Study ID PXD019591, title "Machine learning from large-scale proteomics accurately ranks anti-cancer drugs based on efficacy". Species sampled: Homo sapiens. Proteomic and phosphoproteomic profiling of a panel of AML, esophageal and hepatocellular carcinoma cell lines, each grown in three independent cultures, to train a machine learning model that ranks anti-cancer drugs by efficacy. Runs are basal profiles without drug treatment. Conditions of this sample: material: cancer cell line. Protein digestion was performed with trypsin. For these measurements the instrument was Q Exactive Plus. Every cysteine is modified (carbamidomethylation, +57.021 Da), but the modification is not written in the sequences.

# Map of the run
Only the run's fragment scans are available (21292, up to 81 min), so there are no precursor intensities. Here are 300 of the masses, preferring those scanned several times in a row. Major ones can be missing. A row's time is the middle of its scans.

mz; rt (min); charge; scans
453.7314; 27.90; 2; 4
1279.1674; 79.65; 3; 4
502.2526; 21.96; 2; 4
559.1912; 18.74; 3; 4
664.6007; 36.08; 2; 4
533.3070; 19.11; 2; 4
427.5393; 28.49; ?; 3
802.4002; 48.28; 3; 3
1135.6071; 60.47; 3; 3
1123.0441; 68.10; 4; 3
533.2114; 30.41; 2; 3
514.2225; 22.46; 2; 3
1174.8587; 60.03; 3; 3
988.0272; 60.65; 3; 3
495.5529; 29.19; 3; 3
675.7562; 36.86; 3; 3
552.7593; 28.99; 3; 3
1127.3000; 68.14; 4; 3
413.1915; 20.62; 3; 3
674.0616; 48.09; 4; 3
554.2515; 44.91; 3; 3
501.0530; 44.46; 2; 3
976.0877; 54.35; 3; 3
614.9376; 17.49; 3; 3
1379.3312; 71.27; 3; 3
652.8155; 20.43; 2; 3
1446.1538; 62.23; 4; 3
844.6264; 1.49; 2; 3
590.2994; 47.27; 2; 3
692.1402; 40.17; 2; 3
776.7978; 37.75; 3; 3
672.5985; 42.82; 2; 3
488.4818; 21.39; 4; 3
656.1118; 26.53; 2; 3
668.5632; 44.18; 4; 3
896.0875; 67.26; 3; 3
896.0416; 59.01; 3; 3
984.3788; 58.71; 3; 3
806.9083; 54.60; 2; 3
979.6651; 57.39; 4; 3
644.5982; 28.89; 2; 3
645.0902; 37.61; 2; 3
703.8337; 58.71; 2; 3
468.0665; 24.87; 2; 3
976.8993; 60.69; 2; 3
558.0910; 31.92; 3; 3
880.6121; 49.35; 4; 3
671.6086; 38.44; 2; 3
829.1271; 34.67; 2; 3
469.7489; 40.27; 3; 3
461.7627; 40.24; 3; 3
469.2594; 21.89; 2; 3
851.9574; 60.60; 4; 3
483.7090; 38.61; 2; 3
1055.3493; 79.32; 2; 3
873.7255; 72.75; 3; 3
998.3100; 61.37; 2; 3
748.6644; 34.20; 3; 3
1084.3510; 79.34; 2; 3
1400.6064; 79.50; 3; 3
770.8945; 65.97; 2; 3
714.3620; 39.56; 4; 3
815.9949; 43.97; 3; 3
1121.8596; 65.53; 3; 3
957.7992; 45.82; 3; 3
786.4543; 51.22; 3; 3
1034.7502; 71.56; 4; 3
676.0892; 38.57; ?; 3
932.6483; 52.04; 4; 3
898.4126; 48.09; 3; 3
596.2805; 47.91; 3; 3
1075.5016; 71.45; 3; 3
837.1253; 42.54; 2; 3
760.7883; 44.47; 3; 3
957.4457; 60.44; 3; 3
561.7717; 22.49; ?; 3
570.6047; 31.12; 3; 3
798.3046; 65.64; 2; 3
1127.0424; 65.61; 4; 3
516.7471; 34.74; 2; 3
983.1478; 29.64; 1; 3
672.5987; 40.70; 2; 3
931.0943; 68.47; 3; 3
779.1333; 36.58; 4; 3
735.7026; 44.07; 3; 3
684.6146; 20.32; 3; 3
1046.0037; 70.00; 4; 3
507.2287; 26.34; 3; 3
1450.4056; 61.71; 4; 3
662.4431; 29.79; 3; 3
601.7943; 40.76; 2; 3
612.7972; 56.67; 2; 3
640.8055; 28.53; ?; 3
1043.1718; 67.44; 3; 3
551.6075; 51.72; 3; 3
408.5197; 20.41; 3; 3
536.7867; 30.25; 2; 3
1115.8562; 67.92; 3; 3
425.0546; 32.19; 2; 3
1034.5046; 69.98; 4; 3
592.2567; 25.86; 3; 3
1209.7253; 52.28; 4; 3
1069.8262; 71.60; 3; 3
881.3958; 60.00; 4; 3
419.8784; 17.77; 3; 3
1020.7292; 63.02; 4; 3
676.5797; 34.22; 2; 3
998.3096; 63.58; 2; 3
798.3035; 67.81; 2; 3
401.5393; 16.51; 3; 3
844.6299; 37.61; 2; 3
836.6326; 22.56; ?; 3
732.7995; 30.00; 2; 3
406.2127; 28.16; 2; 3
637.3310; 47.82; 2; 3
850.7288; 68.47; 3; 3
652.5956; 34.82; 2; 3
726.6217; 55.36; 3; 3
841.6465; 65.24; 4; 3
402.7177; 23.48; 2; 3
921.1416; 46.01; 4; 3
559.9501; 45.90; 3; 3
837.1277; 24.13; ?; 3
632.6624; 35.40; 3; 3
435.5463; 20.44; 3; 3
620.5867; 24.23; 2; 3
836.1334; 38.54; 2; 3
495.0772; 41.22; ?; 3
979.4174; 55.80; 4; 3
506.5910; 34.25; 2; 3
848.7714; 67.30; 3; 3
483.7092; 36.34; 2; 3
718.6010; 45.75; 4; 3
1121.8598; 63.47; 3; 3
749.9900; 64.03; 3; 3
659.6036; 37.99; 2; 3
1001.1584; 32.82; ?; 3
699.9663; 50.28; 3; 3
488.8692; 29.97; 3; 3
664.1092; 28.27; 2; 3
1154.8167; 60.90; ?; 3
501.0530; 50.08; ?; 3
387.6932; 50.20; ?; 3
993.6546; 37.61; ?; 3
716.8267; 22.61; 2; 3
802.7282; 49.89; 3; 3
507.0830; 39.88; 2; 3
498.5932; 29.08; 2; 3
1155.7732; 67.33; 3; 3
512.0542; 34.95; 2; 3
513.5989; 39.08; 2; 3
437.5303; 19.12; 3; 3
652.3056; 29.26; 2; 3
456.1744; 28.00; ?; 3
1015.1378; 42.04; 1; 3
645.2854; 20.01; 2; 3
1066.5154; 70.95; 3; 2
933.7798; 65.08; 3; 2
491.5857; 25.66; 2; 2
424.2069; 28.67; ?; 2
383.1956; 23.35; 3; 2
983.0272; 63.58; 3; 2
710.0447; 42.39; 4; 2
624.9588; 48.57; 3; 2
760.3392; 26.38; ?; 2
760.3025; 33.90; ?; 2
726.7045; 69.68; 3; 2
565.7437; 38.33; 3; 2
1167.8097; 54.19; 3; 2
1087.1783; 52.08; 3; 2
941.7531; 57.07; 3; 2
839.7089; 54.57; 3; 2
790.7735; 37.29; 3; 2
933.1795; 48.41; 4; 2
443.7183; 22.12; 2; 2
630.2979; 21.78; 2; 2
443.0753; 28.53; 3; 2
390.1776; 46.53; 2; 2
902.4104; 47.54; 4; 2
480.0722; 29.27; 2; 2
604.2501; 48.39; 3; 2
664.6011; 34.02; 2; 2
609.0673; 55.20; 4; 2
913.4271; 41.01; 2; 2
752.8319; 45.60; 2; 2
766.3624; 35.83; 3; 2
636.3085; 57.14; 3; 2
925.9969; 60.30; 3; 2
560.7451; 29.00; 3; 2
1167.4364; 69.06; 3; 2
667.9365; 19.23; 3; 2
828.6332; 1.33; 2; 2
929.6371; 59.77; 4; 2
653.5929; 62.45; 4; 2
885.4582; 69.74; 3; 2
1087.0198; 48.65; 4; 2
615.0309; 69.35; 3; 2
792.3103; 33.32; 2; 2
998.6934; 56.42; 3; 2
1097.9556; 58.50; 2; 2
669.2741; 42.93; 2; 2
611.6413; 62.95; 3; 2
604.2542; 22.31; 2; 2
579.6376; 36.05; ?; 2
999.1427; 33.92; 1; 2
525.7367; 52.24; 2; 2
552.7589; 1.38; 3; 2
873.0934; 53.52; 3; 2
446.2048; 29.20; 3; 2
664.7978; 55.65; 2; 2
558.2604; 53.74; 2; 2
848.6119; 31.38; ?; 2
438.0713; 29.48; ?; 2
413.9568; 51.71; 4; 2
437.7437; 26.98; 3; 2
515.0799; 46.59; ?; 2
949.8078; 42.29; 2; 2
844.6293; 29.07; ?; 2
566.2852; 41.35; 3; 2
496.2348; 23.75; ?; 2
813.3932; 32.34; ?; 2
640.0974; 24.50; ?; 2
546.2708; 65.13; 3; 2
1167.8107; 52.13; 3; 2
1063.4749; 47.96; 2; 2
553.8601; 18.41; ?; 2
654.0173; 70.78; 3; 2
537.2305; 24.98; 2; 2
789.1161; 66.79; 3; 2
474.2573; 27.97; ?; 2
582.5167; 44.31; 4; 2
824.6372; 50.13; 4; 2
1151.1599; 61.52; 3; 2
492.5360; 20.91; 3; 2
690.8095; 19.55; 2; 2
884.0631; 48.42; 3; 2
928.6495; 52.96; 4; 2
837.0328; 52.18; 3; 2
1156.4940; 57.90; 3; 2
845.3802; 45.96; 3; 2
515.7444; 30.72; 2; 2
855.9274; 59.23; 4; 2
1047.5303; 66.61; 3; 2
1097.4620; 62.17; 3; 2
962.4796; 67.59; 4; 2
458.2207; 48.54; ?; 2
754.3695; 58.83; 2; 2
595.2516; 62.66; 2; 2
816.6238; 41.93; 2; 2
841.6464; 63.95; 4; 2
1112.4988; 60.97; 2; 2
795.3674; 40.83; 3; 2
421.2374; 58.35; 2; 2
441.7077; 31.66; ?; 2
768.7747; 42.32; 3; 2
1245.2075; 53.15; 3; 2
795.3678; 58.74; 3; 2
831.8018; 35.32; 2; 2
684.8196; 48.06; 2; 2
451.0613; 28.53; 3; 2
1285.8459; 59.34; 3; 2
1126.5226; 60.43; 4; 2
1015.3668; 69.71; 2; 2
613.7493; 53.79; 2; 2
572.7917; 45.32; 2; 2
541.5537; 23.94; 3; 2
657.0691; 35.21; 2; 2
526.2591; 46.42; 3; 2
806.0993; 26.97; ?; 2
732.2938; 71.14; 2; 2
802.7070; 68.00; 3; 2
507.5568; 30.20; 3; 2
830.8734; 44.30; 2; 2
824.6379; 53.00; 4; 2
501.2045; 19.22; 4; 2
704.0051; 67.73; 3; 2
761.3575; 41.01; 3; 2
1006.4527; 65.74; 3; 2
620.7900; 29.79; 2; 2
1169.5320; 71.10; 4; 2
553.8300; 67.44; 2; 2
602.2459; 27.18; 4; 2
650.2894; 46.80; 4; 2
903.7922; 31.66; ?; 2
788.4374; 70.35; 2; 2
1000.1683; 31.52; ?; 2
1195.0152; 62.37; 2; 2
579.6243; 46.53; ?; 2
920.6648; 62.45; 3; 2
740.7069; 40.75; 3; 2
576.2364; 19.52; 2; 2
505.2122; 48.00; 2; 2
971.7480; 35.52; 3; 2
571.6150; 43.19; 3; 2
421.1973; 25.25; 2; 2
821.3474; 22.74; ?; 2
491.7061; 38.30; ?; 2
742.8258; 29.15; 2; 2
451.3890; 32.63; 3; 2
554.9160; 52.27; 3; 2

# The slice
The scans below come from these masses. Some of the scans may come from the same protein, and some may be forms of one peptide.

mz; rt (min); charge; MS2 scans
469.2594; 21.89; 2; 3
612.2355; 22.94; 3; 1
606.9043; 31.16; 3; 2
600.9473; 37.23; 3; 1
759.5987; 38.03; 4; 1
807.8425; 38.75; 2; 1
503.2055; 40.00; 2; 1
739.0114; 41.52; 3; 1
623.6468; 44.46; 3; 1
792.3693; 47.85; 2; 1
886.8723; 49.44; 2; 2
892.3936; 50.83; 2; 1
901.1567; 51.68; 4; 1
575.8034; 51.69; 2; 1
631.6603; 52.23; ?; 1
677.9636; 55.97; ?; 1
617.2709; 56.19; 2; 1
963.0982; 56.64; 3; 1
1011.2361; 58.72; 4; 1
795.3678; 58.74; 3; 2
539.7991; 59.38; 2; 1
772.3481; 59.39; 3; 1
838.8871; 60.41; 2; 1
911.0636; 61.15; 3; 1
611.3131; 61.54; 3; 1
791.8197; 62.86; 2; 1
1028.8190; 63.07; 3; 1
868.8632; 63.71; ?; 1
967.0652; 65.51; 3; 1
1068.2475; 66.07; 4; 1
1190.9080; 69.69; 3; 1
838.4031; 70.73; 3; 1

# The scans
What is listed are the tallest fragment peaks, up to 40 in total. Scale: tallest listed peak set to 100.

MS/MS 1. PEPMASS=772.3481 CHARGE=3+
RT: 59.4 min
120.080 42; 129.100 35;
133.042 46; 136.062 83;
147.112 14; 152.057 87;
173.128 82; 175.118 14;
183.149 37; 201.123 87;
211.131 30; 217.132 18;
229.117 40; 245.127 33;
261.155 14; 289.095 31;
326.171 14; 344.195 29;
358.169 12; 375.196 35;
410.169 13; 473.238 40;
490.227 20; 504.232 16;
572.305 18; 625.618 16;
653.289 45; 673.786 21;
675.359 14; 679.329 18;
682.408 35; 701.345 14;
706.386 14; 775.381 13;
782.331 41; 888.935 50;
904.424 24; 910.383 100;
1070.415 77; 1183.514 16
Peptide: SIACPFVEVEICGAEYDNNK
P(correct): 99%
From: 1-phosphatidylinositol 4,5-bisphosphate phosphodiesterase gamma-2 (PLCG2, P16885)
Fragment ions:
mz,ion
120.080,immonium F
133.042,immonium C(cam)
147.112,y1
173.128,a2
201.123,b2
217.132,int PF-CO
229.117,int VE
245.127,int PF
261.155,y2
289.095,int CGA
344.195,int PFV
358.169,y3-NH3
375.196,y3
473.238,int PFVE
490.227,y4
572.305,int PFVEV
653.289,y5
701.345,int PFVEVE
775.381,b7
782.331,y6
904.424,b8
910.383,y8
1070.415,y9
1183.514,y10

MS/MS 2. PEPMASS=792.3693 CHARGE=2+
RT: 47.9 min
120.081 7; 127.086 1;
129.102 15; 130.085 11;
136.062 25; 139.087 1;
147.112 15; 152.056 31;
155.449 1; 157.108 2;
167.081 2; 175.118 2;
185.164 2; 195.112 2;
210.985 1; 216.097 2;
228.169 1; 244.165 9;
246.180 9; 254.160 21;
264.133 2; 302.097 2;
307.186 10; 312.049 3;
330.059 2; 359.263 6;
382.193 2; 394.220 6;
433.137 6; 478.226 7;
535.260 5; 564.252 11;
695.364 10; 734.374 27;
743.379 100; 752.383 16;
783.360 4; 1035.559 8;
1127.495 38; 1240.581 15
Peptide: RPAS[Phospho]MAVMEGDLVK
P(correct): 99%
From: Rho GTPase-activating protein 17 (ARHGAP17, Q68EM7)
Fragment ions:
mz,ion
129.102,y1-H2O
130.085,y1-NH3
147.112,y1
228.169,y2-H2O
246.180,y2
254.160,b2
302.097,int EGD
307.186,b3-H2O
359.263,y3
394.220,b4-H3PO4
433.137,int MEGD
478.226,b9-H3PO4 2+
564.252,b11-H3PO4 2+
695.364,b7-H3PO4
743.379,prec-H3PO4 2+
783.360,prec-H2O 2+
1127.495,b11-H3PO4
1240.581,b12-H3PO4

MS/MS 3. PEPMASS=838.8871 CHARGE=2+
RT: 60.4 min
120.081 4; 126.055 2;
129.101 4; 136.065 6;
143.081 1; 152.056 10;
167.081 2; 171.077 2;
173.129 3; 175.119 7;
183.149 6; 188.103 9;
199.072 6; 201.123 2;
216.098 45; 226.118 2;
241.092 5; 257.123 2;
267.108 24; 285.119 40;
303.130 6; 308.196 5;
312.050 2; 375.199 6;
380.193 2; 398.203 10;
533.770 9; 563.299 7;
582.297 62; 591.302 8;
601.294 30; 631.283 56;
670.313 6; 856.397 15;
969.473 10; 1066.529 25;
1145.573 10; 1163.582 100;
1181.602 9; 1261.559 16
Peptide: NTSLPPLWS[Phospho]PEAER
P(correct): 99%
From: Nuclear pore complex protein Nup153 (NUP153, P49790)
Fragment ions:
mz,ion
173.129,int SL-CO
175.119,y1
188.103,a2
199.072,b2-NH3
201.123,int SL
216.098,b2
285.119,b3-H2O
303.130,b3
308.196,int LPP
375.199,y3
398.203,b4-H2O
533.770,y9-H3PO4 2+
582.297,y10-H3PO4 2+
601.294,y5
631.283,y10 2+
670.313,y6-H3PO4
856.397,y7-H3PO4
969.473,y8-H3PO4
1066.529,y9-H3PO4
1163.582,y10-H3PO4
1261.559,y10

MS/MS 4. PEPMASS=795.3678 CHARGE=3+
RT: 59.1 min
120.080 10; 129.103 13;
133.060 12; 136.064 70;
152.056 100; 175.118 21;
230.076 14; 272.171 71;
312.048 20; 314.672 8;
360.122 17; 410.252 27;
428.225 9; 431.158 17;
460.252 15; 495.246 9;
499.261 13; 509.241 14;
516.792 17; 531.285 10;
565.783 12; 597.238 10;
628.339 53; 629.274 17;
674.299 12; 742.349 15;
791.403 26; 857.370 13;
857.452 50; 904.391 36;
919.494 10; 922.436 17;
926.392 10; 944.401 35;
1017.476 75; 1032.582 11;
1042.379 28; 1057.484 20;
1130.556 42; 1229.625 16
Peptide: GRLT[Phospho]PSPDIIVLSDNEASS[Phospho]PR
P(correct): 70%
Competing matches: GRLTPS[Phospho]PDIIVLSDNEASS[Phospho]PR [15%]; GRLT[Phospho]PSPDIIVLSDNEAS[Phospho]SPR [10%]
From: Transcriptional repressor p66-beta (GATAD2B, Q8WXI9)
Fragment ions for the leading candidate:
mz,ion
175.118,y1
230.076,int DN
272.171,y2
410.252,b4-H3PO4
428.225,y4-H3PO4
460.252,b9-H3PO4 2+
499.261,y5-H3PO4
509.241,b9 2+
516.792,b10-H3PO4 2+
565.783,b10 2+
597.238,y5
674.299,b6-H2O
742.349,y7-H3PO4
857.370,y8-H3PO4
904.391,b8
919.494,b9-H3PO4
944.401,y9-H3PO4
1017.476,b9
1032.582,b10-H3PO4
1042.379,y9
1057.484,y10-H3PO4
1130.556,b10
1229.625,b11

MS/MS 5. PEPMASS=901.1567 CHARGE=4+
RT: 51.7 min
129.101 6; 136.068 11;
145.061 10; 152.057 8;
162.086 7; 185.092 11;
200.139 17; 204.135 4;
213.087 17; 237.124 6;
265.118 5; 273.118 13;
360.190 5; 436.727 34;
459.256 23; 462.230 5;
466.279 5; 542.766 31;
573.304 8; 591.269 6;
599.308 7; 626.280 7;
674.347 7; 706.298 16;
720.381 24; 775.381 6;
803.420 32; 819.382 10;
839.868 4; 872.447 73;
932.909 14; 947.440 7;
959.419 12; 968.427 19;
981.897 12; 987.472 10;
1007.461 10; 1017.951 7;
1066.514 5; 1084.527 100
Peptide: YTLENKEEGS[Phospho]LSDTEADAVSGQLPDPTTNPSAGK
P(correct): 40%
Competing matches: YTLENKEEGSLS[Phospho]DTEADAVSGQLPDPTTNPSAGK [35%]; YTLENKEEGSLSDT[Phospho]EADAVSGQLPDPTTNPSAGK [15%]
From: Leucine-rich repeat-containing protein 47 (LRRC47, Q8N1G4)
Fragment ions for the leading candidate:
mz,ion
129.101,y1-H2O
145.061,int SG
185.092,int PS
204.135,y2
213.087,int PD
237.124,a2
265.118,b2
273.118,int SGQ
360.190,b3-H2O
436.727,y9 2+
459.256,y5
542.766,y11 2+
573.304,y6
599.308,y12 2+
626.280,int PDPTTN
674.347,y7
839.868,b15-H3PO4 2+
872.447,y9
932.909,b17-H3PO4 2+
968.427,b18-H3PO4 2+
981.897,b17 2+
987.472,y10
1007.461,b8
1017.951,b19-H3PO4 2+
1066.514,y11-H2O
1084.527,y11

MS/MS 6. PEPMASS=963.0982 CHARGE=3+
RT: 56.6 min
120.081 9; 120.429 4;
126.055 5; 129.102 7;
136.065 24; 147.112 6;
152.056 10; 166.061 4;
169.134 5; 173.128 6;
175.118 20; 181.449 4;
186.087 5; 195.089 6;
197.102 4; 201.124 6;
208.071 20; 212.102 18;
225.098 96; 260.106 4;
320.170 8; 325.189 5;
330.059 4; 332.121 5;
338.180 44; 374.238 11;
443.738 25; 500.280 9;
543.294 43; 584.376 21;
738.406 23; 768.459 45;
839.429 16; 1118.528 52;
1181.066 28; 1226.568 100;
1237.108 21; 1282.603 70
Peptide: SHLSESCS[Phospho]IESDIYAEIPDETLRR
P(correct): 50%
Competing matches: SHLSES[Phospho]CSIESDIYAEIPDETLRR [35%]
From: Protein-tyrosine kinase 2-beta (PTK2B, Q14289)
Fragment ions for the leading candidate:
mz,ion
173.128,int LS-CO
175.118,y1
197.102,a2
201.124,int LS
225.098,b2
320.170,b3-H2O
338.180,b3
443.738,y7 2+
500.280,y8 2+
738.406,y12 2+
839.429,y14 2+
1118.528,y19-H3PO4 2+
1226.568,y21-H3PO4 2+

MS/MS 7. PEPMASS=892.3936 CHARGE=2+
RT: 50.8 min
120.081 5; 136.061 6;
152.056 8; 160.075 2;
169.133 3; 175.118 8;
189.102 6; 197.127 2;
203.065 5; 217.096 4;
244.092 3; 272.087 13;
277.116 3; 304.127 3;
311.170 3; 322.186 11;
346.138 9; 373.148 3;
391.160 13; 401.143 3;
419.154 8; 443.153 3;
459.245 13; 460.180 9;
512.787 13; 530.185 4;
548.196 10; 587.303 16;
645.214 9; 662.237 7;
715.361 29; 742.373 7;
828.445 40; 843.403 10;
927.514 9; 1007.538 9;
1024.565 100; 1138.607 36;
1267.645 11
Peptide: SDS[Phospho]FENPVLQQHFR
P(correct): 99%
From: X-ray repair cross-complementing protein 6 (XRCC6, P12956)
Fragment ions:
mz,ion
120.081,immonium F
169.133,int PV-CO
175.118,y1
197.127,int PV
203.065,b2
244.092,int EN
272.087,b3-H3PO4
277.116,int FE
311.170,int NPV
322.186,y2
373.148,int FEN-H2O
391.160,int FEN
419.154,b4-H3PO4
459.245,y3
512.787,y8 2+
548.196,b5-H3PO4
587.303,y4
662.237,b6-H3PO4
715.361,y5
742.373,y12-H3PO4 2+
828.445,y6
843.403,prec-H3PO4 2+
927.514,y7
1007.538,y8-NH3
1024.565,y8
1138.607,y9
1267.645,y10

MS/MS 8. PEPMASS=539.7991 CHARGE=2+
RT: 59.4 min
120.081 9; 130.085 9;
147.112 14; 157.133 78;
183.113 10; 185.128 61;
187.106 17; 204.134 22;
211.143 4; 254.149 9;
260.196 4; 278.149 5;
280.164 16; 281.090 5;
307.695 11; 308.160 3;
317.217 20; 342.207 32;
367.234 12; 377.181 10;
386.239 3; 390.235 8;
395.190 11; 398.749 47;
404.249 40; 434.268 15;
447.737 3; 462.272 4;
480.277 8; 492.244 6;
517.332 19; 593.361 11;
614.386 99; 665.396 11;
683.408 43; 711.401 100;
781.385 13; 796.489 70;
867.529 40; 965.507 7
Peptide: LALS[Phospho]PLSLGK
P(correct): 99%
From: Centromere protein F (CENPF, P49454)
Fragment ions:
mz,ion
130.085,y1-NH3
147.112,y1
157.133,a2
185.128,b2
187.106,y2-NH3
204.134,y2
211.143,int PL
281.090,int LS[Phospho]
307.695,y6 2+
317.217,y3
342.207,y7-H3PO4 2+
367.234,b4-H3PO4
386.239,y4-H2O
398.749,y8-H3PO4 2+
404.249,y4
434.268,y9-H3PO4 2+
447.737,y8 2+
517.332,y5
614.386,y6
683.408,y7-H3PO4
781.385,y7
796.489,y8-H3PO4
867.529,y9-H3PO4
965.507,y9

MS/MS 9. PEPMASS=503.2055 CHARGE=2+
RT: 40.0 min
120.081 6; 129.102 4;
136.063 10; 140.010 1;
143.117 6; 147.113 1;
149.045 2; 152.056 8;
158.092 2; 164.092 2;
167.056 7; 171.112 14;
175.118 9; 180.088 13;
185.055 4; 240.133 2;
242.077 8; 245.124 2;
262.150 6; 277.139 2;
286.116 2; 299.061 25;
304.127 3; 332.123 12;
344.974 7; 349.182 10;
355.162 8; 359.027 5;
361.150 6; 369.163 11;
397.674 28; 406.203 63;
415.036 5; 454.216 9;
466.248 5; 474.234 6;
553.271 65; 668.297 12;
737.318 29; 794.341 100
Peptide: LGS[Phospho]DFGSSR
P(correct): 99%
From: Interferon regulatory factor 2-binding protein 2 (IRF2BP2, Q7Z5L9)
Fragment ions:
mz,ion
120.081,immonium F
143.117,a2
158.092,y1-NH3
171.112,b2
175.118,y1
240.133,b3-H3PO4
245.124,y2-NH3
262.150,y2
277.139,y5 2+
349.182,y3
355.162,b4-H3PO4
369.163,y7-H3PO4 2+
397.674,y8-H3PO4 2+
406.203,y4
454.216,prec-H3PO4 2+
553.271,y5
668.297,y6
737.318,y7-H3PO4
794.341,y8-H3PO4

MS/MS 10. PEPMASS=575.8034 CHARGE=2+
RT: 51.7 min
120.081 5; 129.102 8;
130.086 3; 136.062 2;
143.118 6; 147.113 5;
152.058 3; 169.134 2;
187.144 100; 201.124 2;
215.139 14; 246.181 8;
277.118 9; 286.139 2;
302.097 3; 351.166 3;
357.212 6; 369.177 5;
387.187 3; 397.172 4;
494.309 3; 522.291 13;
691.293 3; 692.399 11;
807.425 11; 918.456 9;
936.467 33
Peptide: TIEDTLMTVK
P(correct): 90%
From: Arfaptin-1 (ARFIP1, P53367)
Fragment ions:
mz,ion
129.102,y1-H2O
130.086,y1-NH3
147.113,y1
187.144,a2
201.124,int TV
215.139,b2
246.181,y2
692.399,y6
807.425,y7
918.456,y8-H2O
936.467,y8

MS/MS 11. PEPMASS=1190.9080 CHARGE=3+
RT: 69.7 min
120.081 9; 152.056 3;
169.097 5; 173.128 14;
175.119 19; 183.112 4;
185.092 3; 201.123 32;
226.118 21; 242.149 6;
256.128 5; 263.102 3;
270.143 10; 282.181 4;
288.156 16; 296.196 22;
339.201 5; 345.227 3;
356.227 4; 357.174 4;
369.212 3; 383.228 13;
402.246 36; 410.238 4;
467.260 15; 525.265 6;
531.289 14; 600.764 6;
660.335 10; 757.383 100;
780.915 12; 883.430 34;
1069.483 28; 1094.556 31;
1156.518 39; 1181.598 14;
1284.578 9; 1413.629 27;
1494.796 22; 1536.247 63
Peptide: LSLSPALQDALHTFPQLQVEQSGEGS[Phospho]PEEGAVR
P(correct): 90%
From: Proline-rich protein 12 (PRR12, Q9ULL5)
Fragment ions:
mz,ion
120.081,immonium F
169.097,int PA
173.128,a2
175.119,y1
183.112,b2-H2O
185.092,int SP
201.123,b2
226.118,int PQ
242.149,int LQ
256.128,int SPA
270.143,int SLS-H2O
282.181,int PAL
288.156,int SLS
296.196,b3-H2O
339.201,int PQL
345.227,y3
369.212,int LSPA
383.228,b4-H2O
402.246,y4
410.238,int PALQ
467.260,int PQLQ
525.265,int PALQD
531.289,y5
660.335,y6
757.383,y7
883.430,y9-H3PO4
1069.483,y11-H3PO4
1156.518,y12-H3PO4
1284.578,y13-H3PO4
1413.629,y14-H3PO4
1494.796,b14
1536.247,b29-H3PO4 2+

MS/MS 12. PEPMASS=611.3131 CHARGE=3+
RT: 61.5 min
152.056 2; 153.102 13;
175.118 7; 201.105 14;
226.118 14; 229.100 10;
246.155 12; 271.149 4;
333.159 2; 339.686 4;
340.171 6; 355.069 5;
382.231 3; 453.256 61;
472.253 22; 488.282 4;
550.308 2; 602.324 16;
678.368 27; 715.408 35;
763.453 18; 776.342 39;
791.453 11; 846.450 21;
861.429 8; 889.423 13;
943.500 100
Peptide: RNS[Phospho]LPQIPMLNLEAR
P(correct): 99%
From: Protein-tyrosine kinase 2-beta (PTK2B, Q14289)
Fragment ions:
mz,ion
175.118,y1
201.105,int PM-CO
226.118,int PQ
229.100,int PM
246.155,y2
271.149,b2
339.686,b6-H3PO4 2+
340.171,b3-H3PO4
453.256,b4-H3PO4
472.253,y8 2+
488.282,y4
550.308,b5-H3PO4
602.324,y5
678.368,b6-H3PO4
715.408,y6
776.342,b6
791.453,b7-H3PO4
846.450,y7
861.429,a7
889.423,b7
943.500,y8

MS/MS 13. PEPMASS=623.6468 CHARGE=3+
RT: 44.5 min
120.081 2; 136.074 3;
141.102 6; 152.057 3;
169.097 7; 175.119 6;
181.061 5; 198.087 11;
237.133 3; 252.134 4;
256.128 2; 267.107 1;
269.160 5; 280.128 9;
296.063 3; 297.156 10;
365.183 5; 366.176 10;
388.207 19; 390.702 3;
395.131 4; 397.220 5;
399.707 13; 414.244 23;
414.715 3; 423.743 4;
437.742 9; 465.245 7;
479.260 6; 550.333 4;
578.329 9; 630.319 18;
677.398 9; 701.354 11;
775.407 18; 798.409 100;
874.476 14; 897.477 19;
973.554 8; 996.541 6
Peptide: S[Phospho]QVLVEHVVPASEPAAR
P(correct): 99%
From: Protein naked cuticle homolog 2 (NKD2, Q969F2)
Fragment ions:
mz,ion
141.102,int PA-CO
169.097,int PA
175.119,y1
198.087,b2-H3PO4
237.133,int HV
256.128,int PAS
267.107,int EH
296.063,b2
297.156,b3-H3PO4
366.176,int VEH
388.207,b7-H3PO4 2+
390.702,y8-H2O 2+
395.131,b3
397.220,y4-NH3
399.707,y8 2+
414.244,y4
437.742,b8-H3PO4 2+
465.245,int VEHV
479.260,int LVEH
630.319,y6
701.354,y7
775.407,b7-H3PO4
798.409,y8
874.476,b8-H3PO4
897.477,y9
996.541,y10

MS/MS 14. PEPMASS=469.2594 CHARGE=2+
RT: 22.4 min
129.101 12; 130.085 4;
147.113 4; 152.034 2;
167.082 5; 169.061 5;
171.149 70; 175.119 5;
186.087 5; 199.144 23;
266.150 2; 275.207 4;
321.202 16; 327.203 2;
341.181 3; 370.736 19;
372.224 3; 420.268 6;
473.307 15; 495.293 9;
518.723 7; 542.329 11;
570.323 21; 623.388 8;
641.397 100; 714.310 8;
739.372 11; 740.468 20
Peptide: VVVS[Phospho]PTKK
P(correct): 99%
From: Nucleolin (NCL, P19338)
Fragment ions:
mz,ion
129.101,y1-H2O
130.085,y1-NH3
147.113,y1
171.149,a2
199.144,b2
275.207,y2
321.202,y6-H3PO4 2+
327.203,int PTK
370.736,y7-H3PO4 2+
420.268,prec-H3PO4 2+
473.307,y4
542.329,y5-H3PO4
641.397,y6-H3PO4
739.372,y6
740.468,y7-H3PO4

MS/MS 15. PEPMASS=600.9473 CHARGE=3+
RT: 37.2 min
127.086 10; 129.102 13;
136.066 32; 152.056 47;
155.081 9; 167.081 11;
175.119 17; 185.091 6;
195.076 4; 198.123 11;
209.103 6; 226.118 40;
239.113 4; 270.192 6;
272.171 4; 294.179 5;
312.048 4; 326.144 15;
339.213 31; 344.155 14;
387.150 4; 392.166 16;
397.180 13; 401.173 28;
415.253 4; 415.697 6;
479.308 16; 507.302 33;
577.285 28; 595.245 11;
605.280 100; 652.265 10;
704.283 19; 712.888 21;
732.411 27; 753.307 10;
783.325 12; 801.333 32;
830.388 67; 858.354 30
Peptide: RLS[Phospho]PAPQLGPSSDAHTS
P(correct): 99%
From: SUN domain-containing protein 2 (SUN2, Q9UH99)
Fragment ions:
mz,ion
127.086,b2-NH3 2+
155.081,int GP
167.081,int PS-H2O
185.091,int PS
198.123,int PQ-CO
209.103,int AH
226.118,int PQ
239.113,int HT
270.192,b2
326.144,y3-H2O
339.213,b3-H3PO4
344.155,y3
387.150,int PSSD
392.166,y8-H2O 2+
397.180,y4-H2O
401.173,y8 2+
415.697,b7 2+
507.302,b5-H3PO4
577.285,a5
595.245,int PSSDAH
605.280,b5
704.283,y7
732.411,b7-H3PO4
783.325,y8-H2O
801.333,y8
830.388,b7
858.354,y9

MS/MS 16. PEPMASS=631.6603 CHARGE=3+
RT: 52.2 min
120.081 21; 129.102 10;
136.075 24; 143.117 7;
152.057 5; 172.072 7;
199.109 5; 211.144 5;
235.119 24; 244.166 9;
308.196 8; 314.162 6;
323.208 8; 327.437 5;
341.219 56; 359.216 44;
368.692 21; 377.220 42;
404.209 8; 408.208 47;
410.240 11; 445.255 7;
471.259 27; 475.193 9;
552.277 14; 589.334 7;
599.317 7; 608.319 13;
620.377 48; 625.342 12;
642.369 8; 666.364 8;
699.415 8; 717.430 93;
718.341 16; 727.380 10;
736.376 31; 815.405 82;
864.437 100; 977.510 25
Peptide: HPPLYQAGLTPPLS[Phospho]PPK
P(correct): 99%
From: Proline-rich protein 12 (PRR12, Q9ULL5)
Fragment ions:
mz,ion
129.102,y1-H2O
136.075,immonium Y
199.109,int TP
211.144,int PL
235.119,b2
244.166,y2
308.196,int PPL
314.162,b3-H2O
323.208,y3-H2O
341.219,y3
359.216,y7-H3PO4 2+
368.692,b6 2+
404.209,b7 2+
408.208,y7 2+
410.240,y4-H3PO4
445.255,b4
471.259,int PPLY
475.193,int PPLS[Phospho]
599.317,int PPLYQ
608.319,b5
620.377,y6-H3PO4
717.430,y7-H3PO4
736.376,b6
815.405,y7
864.437,b8
977.510,b9

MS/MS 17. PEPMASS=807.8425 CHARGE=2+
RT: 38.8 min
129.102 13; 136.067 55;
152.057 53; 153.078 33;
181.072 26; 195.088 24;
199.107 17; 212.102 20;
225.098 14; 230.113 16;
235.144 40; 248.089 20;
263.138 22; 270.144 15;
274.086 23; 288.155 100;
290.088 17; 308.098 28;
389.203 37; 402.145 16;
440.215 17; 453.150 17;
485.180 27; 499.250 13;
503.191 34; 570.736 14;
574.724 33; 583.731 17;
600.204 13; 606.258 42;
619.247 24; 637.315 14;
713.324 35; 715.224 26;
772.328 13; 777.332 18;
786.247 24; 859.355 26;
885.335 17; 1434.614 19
Peptide: [Carbamyl]-HGSYEDAVHSGALND
P(correct): 25%
From: T-complex protein 1 subunit alpha (TCP1, P17987), if the peptide is right
Fragment ions:
mz,ion
153.078,a1
181.072,b1
248.089,y2
713.324,y7
1434.614,y14

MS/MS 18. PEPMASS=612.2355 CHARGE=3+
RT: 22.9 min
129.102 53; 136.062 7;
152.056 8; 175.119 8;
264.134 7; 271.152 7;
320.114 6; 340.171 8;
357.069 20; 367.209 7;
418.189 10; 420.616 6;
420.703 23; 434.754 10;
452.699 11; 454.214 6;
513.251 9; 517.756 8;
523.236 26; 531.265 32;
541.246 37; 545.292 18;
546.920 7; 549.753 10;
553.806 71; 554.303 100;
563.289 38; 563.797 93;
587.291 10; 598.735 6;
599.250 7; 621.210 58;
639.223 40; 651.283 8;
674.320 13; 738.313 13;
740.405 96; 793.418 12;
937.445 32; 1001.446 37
Peptide: RNS[Phospho]NSPPS[Phospho]PSSM[Oxidation]NQR
P(correct): 95%
From: Interferon regulatory factor 2-binding protein 2 (IRF2BP2, Q7Z5L9)
Fragment ions:
mz,ion
175.119,y1
271.152,b2
320.114,b5 2+
340.171,b3-H3PO4
418.189,y7 2+
452.699,y8-H3PO4 2+
454.214,b4-H3PO4
541.246,b5-H3PO4
549.753,y10-H3PO4 2+
587.291,y5-CH4SO
598.735,y10 2+
621.210,b5-H2O
639.223,b5
651.283,y5
674.320,y6-CH4SO
738.313,y6
1001.446,y9-H3PO4

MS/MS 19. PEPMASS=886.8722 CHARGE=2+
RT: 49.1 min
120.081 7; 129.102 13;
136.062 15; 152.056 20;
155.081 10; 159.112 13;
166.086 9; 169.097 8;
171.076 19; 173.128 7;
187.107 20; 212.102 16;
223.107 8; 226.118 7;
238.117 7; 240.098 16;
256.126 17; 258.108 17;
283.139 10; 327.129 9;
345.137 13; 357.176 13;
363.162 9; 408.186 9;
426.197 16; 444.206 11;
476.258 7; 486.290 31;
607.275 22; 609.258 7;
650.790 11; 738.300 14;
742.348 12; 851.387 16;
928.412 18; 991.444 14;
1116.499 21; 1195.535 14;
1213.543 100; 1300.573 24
Peptide: VSSTSPSTGEHELS[Phospho]AGF
P(correct): 98%
From: C-C chemokine receptor type 1 (CCR1, P32246)
Fragment ions:
mz,ion
120.081,immonium F
159.112,a2
166.086,y1
169.097,b2-H2O
187.107,b2
223.107,y2
256.126,b3-H2O
357.176,b4-H2O
363.162,y4-H3PO4
444.206,b5-H2O
476.258,y5-H3PO4
607.275,y12-H3PO4 2+
650.790,y13-H3PO4 2+
742.348,y7-H3PO4
928.412,y9-H3PO4
1116.499,y11-H3PO4
1213.543,y12-H3PO4
1300.573,y13-H3PO4

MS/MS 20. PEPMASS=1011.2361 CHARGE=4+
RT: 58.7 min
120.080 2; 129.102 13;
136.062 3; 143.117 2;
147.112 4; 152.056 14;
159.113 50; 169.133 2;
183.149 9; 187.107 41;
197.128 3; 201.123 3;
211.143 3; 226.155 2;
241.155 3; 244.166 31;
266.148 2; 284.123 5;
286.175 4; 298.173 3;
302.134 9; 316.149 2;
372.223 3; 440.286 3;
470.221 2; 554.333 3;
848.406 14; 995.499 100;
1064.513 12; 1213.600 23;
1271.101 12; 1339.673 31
Peptide: SVVSDLEADDVKGSVPLSSS[Phospho]PPATHFPDETEITNPVPK
P(correct): 35%
Competing matches: SVVSDLEADDVKGSVPLS[Phospho]SSPPATHFPDETEITNPVPK [15%]; SVVSDLEADDVKGSVPLSS[Phospho]SPPATHFPDETEITNPVPK [5%]
From: DNA topoisomerase 2-alpha (TOP2A, P11388), if the peptide is right
Fragment ions for the leading candidate:
mz,ion
120.080,immonium F
129.102,y1-H2O
147.112,y1
159.113,a2
169.133,int VP-CO
183.149,int PL-CO
187.107,b2
197.128,int VP
201.123,int LS
211.143,int PL
226.155,y2-H2O
244.166,y2
266.148,int PPA
284.123,int VSD-H2O
286.175,b3
298.173,int PLS
302.134,int VSD
316.149,int SDL
372.223,int VKGS
440.286,y4
470.221,b5-H2O
554.333,y5
995.499,y18 2+
1271.101,y23 2+
1339.673,y12

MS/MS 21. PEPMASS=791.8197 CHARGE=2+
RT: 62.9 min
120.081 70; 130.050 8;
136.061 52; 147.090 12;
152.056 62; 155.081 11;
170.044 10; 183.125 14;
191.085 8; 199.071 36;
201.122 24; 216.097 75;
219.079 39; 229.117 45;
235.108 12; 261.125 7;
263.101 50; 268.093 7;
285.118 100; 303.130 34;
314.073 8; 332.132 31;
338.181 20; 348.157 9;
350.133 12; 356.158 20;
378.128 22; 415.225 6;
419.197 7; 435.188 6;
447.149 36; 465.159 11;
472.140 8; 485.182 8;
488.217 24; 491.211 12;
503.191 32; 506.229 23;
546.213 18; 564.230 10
Peptide: IDFDSVSSIM[Oxidation]ASS[Phospho]Q
P(correct): 85%
From: Eukaryotic translation initiation factor 3 subunit K (EIF3K, Q9UBQ5)
Fragment ions:
mz,ion
120.081,immonium F
130.050,y1-NH3
201.122,a2
216.097,y2-H3PO4
229.117,b2
303.130,y3-H3PO4
314.073,y2
348.157,int SIM[Oxidation]
350.133,int FDS
378.128,int DFD
419.197,int SIM[Oxidation]A
435.188,int SSIM[Oxidation]
465.159,int DFDS
472.140,y4
491.211,b4

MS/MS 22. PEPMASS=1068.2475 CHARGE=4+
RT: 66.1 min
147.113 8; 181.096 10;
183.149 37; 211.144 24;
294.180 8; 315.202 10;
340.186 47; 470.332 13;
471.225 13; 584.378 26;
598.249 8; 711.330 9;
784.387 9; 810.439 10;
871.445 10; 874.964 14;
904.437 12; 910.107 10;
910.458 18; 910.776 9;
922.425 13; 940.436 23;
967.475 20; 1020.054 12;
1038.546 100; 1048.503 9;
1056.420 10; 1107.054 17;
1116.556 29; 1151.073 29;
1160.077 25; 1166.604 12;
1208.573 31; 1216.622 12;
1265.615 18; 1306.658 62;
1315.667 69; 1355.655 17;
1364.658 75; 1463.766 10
Peptide: SSS[Phospho]PTSSLTQPIEM[Oxidation]PTLSSS[Phospho]PTEERPTVGPGQQDNPLLK
P(correct): 30%
Competing matches: SSSPTS[Phospho]SLTQPIEM[Oxidation]PTLSSS[Phospho]PTEERPTVGPGQQDNPLLK [10%]; SSSPTSS[Phospho]LTQPIEM[Oxidation]PTLSSS[Phospho]PTEERPTVGPGQQDNPLLK [10%]; SS[Phospho]SPTSSLTQPIEM[Oxidation]PTLSSS[Phospho]PTEERPTVGPGQQDNPLLK [5%]
From: Lysine-specific demethylase 3B (KDM3B, Q7LBC6), if the peptide is right
Fragment ions for the leading candidate:
mz,ion
147.113,y1
183.149,int PI-CO
211.144,int PI
340.186,int PIE
470.332,y4
584.378,y5
810.439,y15 2+
874.964,y16 2+
910.107,y25 3+
1038.546,y19 2+
1056.420,b10
1116.556,y21-H3PO4 2+
1160.077,y22-H3PO4 2+
1166.604,y11
1216.622,y23-H3PO4 2+
1265.615,y23 2+
1315.667,y25-H3PO4 2+
1355.655,y25-H2O 2+
1364.658,y25 2+
1463.766,y14

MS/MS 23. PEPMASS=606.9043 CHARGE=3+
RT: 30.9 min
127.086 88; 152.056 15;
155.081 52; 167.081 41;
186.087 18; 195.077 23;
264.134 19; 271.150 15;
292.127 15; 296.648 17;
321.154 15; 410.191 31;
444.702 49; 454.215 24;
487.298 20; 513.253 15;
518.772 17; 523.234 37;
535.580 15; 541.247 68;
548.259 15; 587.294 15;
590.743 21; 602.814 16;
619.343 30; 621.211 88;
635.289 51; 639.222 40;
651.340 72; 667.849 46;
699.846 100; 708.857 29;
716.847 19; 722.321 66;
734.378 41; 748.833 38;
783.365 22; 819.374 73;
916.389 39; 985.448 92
Against scan 18, the neutral mass is about 15.99 Da lighter. The peaks in common include scan 18's b2 and b5. Shifted by that mass, divided by the ion's charge: scan 18's y5 to 635.289, y6 to 722.321, y7 2+ to 410.191, y10 2+ to 590.743.
Peptide: RNS[Phospho]NSPPS[Phospho]PSSMNQR
P(correct): 95%
From: Interferon regulatory factor 2-binding protein 2 (IRF2BP2, Q7Z5L9)
Fragment ions:
mz,ion
271.150,b2
410.191,y7 2+
444.702,y8-H3PO4 2+
454.215,b4-H3PO4
541.247,b5-H3PO4
548.259,y4
590.743,y10 2+
621.211,b5-H2O
635.289,y5
639.222,b5
722.321,y6
819.374,y7
985.448,y9-H3PO4

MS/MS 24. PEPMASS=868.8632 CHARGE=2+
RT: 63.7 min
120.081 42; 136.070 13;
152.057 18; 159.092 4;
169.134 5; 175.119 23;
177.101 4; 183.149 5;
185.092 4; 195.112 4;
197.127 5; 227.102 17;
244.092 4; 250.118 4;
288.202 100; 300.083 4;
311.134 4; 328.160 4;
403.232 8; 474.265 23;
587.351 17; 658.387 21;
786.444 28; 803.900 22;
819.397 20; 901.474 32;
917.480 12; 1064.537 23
Peptide: AGFDS[Phospho]DYDQALADIR
P(correct): 99%
From: DNA mismatch repair protein Msh6 (MSH6, P52701)
Fragment ions:
mz,ion
120.081,immonium F
175.119,y1
244.092,int DQ
288.202,y2
403.232,y3
474.265,y4
587.351,y5
658.387,y6
786.444,y7
901.474,y8
1064.537,y9

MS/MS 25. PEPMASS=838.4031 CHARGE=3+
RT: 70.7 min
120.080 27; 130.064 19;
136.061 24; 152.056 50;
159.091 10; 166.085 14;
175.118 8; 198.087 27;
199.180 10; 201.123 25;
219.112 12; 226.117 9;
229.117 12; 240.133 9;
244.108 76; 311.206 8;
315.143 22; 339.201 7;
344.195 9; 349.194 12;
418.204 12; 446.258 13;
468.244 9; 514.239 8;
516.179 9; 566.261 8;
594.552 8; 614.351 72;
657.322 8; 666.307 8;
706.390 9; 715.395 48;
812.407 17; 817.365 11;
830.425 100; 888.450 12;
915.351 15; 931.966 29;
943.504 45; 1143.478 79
Peptide: GWAPPGPS[Phospho]PSSGALDLLDTPAGLEK
P(correct): 65%
Competing matches: GWAPPGPSPS[Phospho]SGALDLLDTPAGLEK [15%]; GWAPPGPSPSS[Phospho]GALDLLDTPAGLEK [10%]
From: Zinc finger MYM-type protein 3 (ZMYM3, Q14202)
Fragment ions for the leading candidate:
mz,ion
159.091,immonium W
201.123,int LD-CO
226.117,int PAG
229.117,int LD
244.108,b2
315.143,b3
339.201,int PAGL
349.194,y7-H2O 2+
446.258,y4
468.244,int PAGLE
566.261,b6
614.351,y6
715.395,y7
812.407,y8-H2O
830.425,y8
943.504,y9

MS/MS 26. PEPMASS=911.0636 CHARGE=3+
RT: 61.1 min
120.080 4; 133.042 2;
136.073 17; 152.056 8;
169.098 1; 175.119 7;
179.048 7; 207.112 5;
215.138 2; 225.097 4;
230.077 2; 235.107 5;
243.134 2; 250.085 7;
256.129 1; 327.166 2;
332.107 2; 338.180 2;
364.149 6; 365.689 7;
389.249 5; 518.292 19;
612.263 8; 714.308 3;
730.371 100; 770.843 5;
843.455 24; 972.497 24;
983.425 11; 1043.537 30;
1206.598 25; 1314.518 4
Peptide: SHLS[Phospho]ESCSIESDIYAEIPDETLR
P(correct): 35%
Competing matches: SHLSES[Phospho]CSIESDIYAEIPDETLR [25%]; SHLSESCS[Phospho]IESDIYAEIPDETLR [25%]; SHLSESCSIES[Phospho]DIYAEIPDETLR [10%]
From: Protein-tyrosine kinase 2-beta (PTK2B, Q14289)
Fragment ions for the leading candidate:
mz,ion
133.042,immonium C(cam)
136.073,immonium Y
175.119,y1
207.112,int YA-CO
215.138,int TL
225.097,b2
235.107,int YA
243.134,int IE
332.107,int ESD
338.180,b3
364.149,int YAE
365.689,y6 2+
389.249,y3
518.292,y4
714.308,b13-H3PO4 2+
730.371,y6
843.455,y7
972.497,y8
983.425,b9-H3PO4
1043.537,y9
1206.598,y10
1314.518,b12-H3PO4

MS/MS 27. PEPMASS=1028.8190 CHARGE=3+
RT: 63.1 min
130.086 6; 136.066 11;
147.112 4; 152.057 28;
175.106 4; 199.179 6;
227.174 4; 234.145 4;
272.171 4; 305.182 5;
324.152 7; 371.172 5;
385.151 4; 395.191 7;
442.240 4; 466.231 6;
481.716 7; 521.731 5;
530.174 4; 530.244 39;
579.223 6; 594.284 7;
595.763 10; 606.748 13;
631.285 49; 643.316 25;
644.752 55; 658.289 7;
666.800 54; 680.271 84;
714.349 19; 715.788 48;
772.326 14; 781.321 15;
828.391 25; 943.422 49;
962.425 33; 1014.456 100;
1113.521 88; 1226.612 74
Peptide: TTPPEAAQNGQS[Phospho]PMAALILVADNAGGSHASK
P(correct): 75%
Competing matches: TT[Phospho]PPEAAQNGQSPMAALILVADNAGGSHASK [10%]
From: Interferon regulatory factor 2-binding protein 2 (IRF2BP2, Q7Z5L9)
Fragment ions for the leading candidate:
mz,ion
130.086,y1-NH3
147.112,y1
175.106,a2
199.179,int LI-CO
227.174,int LI
234.145,y2
305.182,y3
324.152,int PPE
371.172,int PMAA
395.191,int PPEA
442.240,y4
466.231,int PPEAA
594.284,int PPEAAQ
643.316,y7
714.349,y8
828.391,y9
943.422,y10
1014.456,y11
1113.521,y12
1226.612,y13

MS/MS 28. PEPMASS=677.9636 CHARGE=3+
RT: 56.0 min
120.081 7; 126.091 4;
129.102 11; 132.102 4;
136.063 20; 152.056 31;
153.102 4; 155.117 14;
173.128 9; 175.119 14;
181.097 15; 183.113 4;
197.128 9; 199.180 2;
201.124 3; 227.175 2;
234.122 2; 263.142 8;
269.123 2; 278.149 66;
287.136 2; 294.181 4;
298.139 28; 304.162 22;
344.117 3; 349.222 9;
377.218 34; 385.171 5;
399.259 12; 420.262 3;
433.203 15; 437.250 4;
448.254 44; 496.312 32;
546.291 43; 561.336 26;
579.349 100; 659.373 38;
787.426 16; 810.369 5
Peptide: S[Phospho]LDSLDKCDMQILEER
P(correct): 75%
Competing matches: SLDS[Phospho]LDKCDMQILEER [25%]
From: Protein furry homolog (FRY, Q5TBA9)
Fragment ions for the leading candidate:
mz,ion
175.119,y1
183.113,b2-H3PO4
287.136,y2-NH3
298.139,b3-H3PO4
304.162,y2
385.171,b4-H3PO4
433.203,y3
546.291,y4
659.373,y5
787.426,y6
810.369,y13-NH3 2+

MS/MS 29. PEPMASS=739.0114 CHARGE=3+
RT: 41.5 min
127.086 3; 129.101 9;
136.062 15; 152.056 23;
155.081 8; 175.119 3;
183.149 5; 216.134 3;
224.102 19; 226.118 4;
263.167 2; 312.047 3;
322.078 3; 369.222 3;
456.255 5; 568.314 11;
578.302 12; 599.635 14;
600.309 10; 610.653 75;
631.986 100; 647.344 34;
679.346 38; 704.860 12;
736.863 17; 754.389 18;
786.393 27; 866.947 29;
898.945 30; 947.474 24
Peptide: S[Phospho]PGPPQVDGTPTM[Oxidation]SLERPPR
P(correct): 90%
From: Phosphoinositide 3-kinase adapter protein 1 (PIK3AP1, Q6ZUJ8)
Fragment ions:
mz,ion
175.119,y1
224.102,b3-H3PO4
263.167,y4 2+
322.078,b3
369.222,y3
568.314,y10-CH4SO 2+
600.309,y10 2+
631.986,y17 3+
647.344,y12-CH4SO 2+
679.346,y12 2+
704.860,y13-CH4SO 2+
736.863,y13 2+
754.389,y14-CH4SO 2+
786.393,y14 2+
866.947,y16-CH4SO 2+
898.945,y16 2+
947.474,y17 2+

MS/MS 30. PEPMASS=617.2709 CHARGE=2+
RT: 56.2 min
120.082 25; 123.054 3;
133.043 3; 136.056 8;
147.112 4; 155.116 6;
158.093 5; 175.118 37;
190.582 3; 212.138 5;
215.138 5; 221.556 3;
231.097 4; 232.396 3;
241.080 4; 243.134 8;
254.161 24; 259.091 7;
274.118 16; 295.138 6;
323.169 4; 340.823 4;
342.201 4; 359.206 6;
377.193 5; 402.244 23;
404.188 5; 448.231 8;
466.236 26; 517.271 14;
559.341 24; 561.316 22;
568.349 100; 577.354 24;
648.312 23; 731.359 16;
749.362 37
Peptide: FGS[Phospho]LTMDGGLR
P(correct): 99%
From: Serine/threonine-protein kinase TBK1 (TBK1, Q9UHD2)
Fragment ions:
mz,ion
120.082,immonium F
158.093,y1-NH3
175.118,y1
215.138,int LT
274.118,b3-H3PO4
402.244,y4
466.236,y9-H3PO4 2+
517.271,y5
648.312,y6
749.362,y7

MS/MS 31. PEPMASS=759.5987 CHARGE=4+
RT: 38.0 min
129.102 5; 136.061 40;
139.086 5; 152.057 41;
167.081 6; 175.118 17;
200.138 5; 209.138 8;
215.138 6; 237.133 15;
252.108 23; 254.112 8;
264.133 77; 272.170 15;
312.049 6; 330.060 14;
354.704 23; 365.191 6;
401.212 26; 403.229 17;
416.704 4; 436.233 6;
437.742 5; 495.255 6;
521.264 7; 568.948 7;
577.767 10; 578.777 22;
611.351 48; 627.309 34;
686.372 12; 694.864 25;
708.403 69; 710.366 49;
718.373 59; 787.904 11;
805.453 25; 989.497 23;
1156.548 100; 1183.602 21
Peptide: HNIAGTTHSGAEKDVDVSEDS[Phospho]PPPLPER
P(correct): 90%
From: Tyrosine-protein phosphatase non-receptor type 12 (PTPN12, Q05209)
Fragment ions:
mz,ion
175.118,y1
252.108,b2
354.704,y6 2+
365.191,b3
401.212,y3
403.229,y7 2+
416.704,b8 2+
436.233,b4
437.742,y8-H3PO4 2+
495.255,y9-H3PO4 2+
611.351,y5
708.403,y6
805.453,y7
989.497,y9-H3PO4

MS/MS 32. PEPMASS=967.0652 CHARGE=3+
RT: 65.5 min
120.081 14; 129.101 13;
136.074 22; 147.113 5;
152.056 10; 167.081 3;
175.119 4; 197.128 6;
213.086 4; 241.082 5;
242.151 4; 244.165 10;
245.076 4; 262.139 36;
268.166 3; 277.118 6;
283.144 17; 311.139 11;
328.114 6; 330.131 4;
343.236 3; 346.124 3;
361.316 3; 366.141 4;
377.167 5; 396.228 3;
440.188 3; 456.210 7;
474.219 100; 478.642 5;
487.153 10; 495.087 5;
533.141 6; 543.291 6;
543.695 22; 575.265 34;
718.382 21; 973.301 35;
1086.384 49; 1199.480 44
Peptide: [Acetyl]-GEHS[Phospho]PDNNIIYFEAEEDELTPDDK
P(correct): 90%
From: Metal regulatory transcription factor 1 (MTF1, Q14872)
Fragment ions:
mz,ion
120.081,immonium F
129.101,y1-H2O
136.074,immonium Y
147.113,y1
213.086,int PD
245.076,int ED
262.139,y2
277.118,int FE
283.144,int YF-CO
311.139,int YF
328.114,int PDD
330.131,int EAE
366.141,b3
377.167,y3
456.210,y4-H2O
474.219,y4
478.642,b8-NH3 2+
487.153,b8 2+
533.141,b4
543.695,b9 2+
575.265,y5
973.301,b8
1086.384,b9
1199.480,b10

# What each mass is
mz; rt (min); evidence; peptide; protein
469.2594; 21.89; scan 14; VVVS[Phospho]PTKK; NCL
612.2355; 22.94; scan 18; RNS[Phospho]NSPPS[Phospho]PSSM[Oxidation]NQR; IRF2BP2
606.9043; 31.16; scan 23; RNS[Phospho]NSPPS[Phospho]PSSMNQR; IRF2BP2
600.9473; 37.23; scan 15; RLS[Phospho]PAPQLGPSSDAHTS; SUN2
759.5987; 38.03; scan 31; HNIAGTTHSGAEKDVDVSEDS[Phospho]PPPLPER; PTPN12
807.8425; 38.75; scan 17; [Carbamyl]-HGSYEDAVHSGALND (only a guess); TCP1, if the peptide is right
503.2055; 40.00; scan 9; LGS[Phospho]DFGSSR; IRF2BP2
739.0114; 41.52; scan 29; S[Phospho]PGPPQVDGTPTM[Oxidation]SLERPPR; PIK3AP1
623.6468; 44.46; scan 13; S[Phospho]QVLVEHVVPASEPAAR; NKD2
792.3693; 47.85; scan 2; RPAS[Phospho]MAVMEGDLVK; ARHGAP17
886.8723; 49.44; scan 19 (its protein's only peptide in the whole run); VSSTSPSTGEHELS[Phospho]AGF; CCR1 (rests on one peptide)
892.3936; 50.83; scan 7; SDS[Phospho]FENPVLQQHFR; XRCC6
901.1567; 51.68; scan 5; YTLENKEEGS[Phospho]LSDTEADAVSGQLPDPTTNPSAGK (site uncertain); LRRC47
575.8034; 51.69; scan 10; TIEDTLMTVK; ARFIP1
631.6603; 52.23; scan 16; HPPLYQAGLTPPLS[Phospho]PPK; PRR12
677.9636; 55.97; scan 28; S[Phospho]LDSLDKCDMQILEER (site uncertain); FRY
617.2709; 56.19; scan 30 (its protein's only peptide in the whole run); FGS[Phospho]LTMDGGLR; TBK1 (rests on one peptide)
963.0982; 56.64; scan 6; SHLSESCS[Phospho]IESDIYAEIPDETLRR (site uncertain); PTK2B
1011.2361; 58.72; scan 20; SVVSDLEADDVKGSVPLSSS[Phospho]PPATHFPDETEITNPVPK (only a guess); TOP2A, if the peptide is right
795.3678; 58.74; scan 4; GRLT[Phospho]PSPDIIVLSDNEASS[Phospho]PR (site uncertain); GATAD2B
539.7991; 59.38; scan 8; LALS[Phospho]PLSLGK; CENPF
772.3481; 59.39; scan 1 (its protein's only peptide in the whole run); SIACPFVEVEICGAEYDNNK; PLCG2 (rests on one peptide)
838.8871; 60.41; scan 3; NTSLPPLWS[Phospho]PEAER; NUP153
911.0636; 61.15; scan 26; SHLS[Phospho]ESCSIESDIYAEIPDETLR (site uncertain); PTK2B
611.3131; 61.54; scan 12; RNS[Phospho]LPQIPMLNLEAR; PTK2B
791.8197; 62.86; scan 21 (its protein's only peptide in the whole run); IDFDSVSSIM[Oxidation]ASS[Phospho]Q; EIF3K (rests on one peptide)
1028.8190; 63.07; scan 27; TTPPEAAQNGQS[Phospho]PMAALILVADNAGGSHASK (site uncertain); IRF2BP2
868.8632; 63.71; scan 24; AGFDS[Phospho]DYDQALADIR; MSH6
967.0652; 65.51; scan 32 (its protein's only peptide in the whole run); [Acetyl]-GEHS[Phospho]PDNNIIYFEAEEDELTPDDK; MTF1 (rests on one peptide)
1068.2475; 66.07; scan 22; SSS[Phospho]PTSSLTQPIEM[Oxidation]PTLSSS[Phospho]PTEERPTVGPGQQDNPLLK (only a guess); KDM3B, if the peptide is right
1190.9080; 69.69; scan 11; LSLSPALQDALHTFPQLQVEQSGEGS[Phospho]PEEGAVR; PRR12
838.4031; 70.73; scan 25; GWAPPGPS[Phospho]PSSGALDLLDTPAGLEK (site uncertain); ZMYM3

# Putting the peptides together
- Scans 6, 12 and 26: 3 peptides of Protein-tyrosine kinase 2-beta (PTK2B, Q14289). These scans cover residues 373-387 and 389-412 of its 1009 residues.
- Scans 9, 18, 23 and 27: 3 peptides of Interferon regulatory factor 2-binding protein 2 (IRF2BP2, Q7Z5L9). These scans cover residues 129-137, 412-442 and 453-467 of its 587 residues.
- Scans 11 and 16: 2 peptides of Proline-rich protein 12 (PRR12, Q9ULL5). These scans cover residues 1295-1311 and 1900-1932 of its 2036 residues.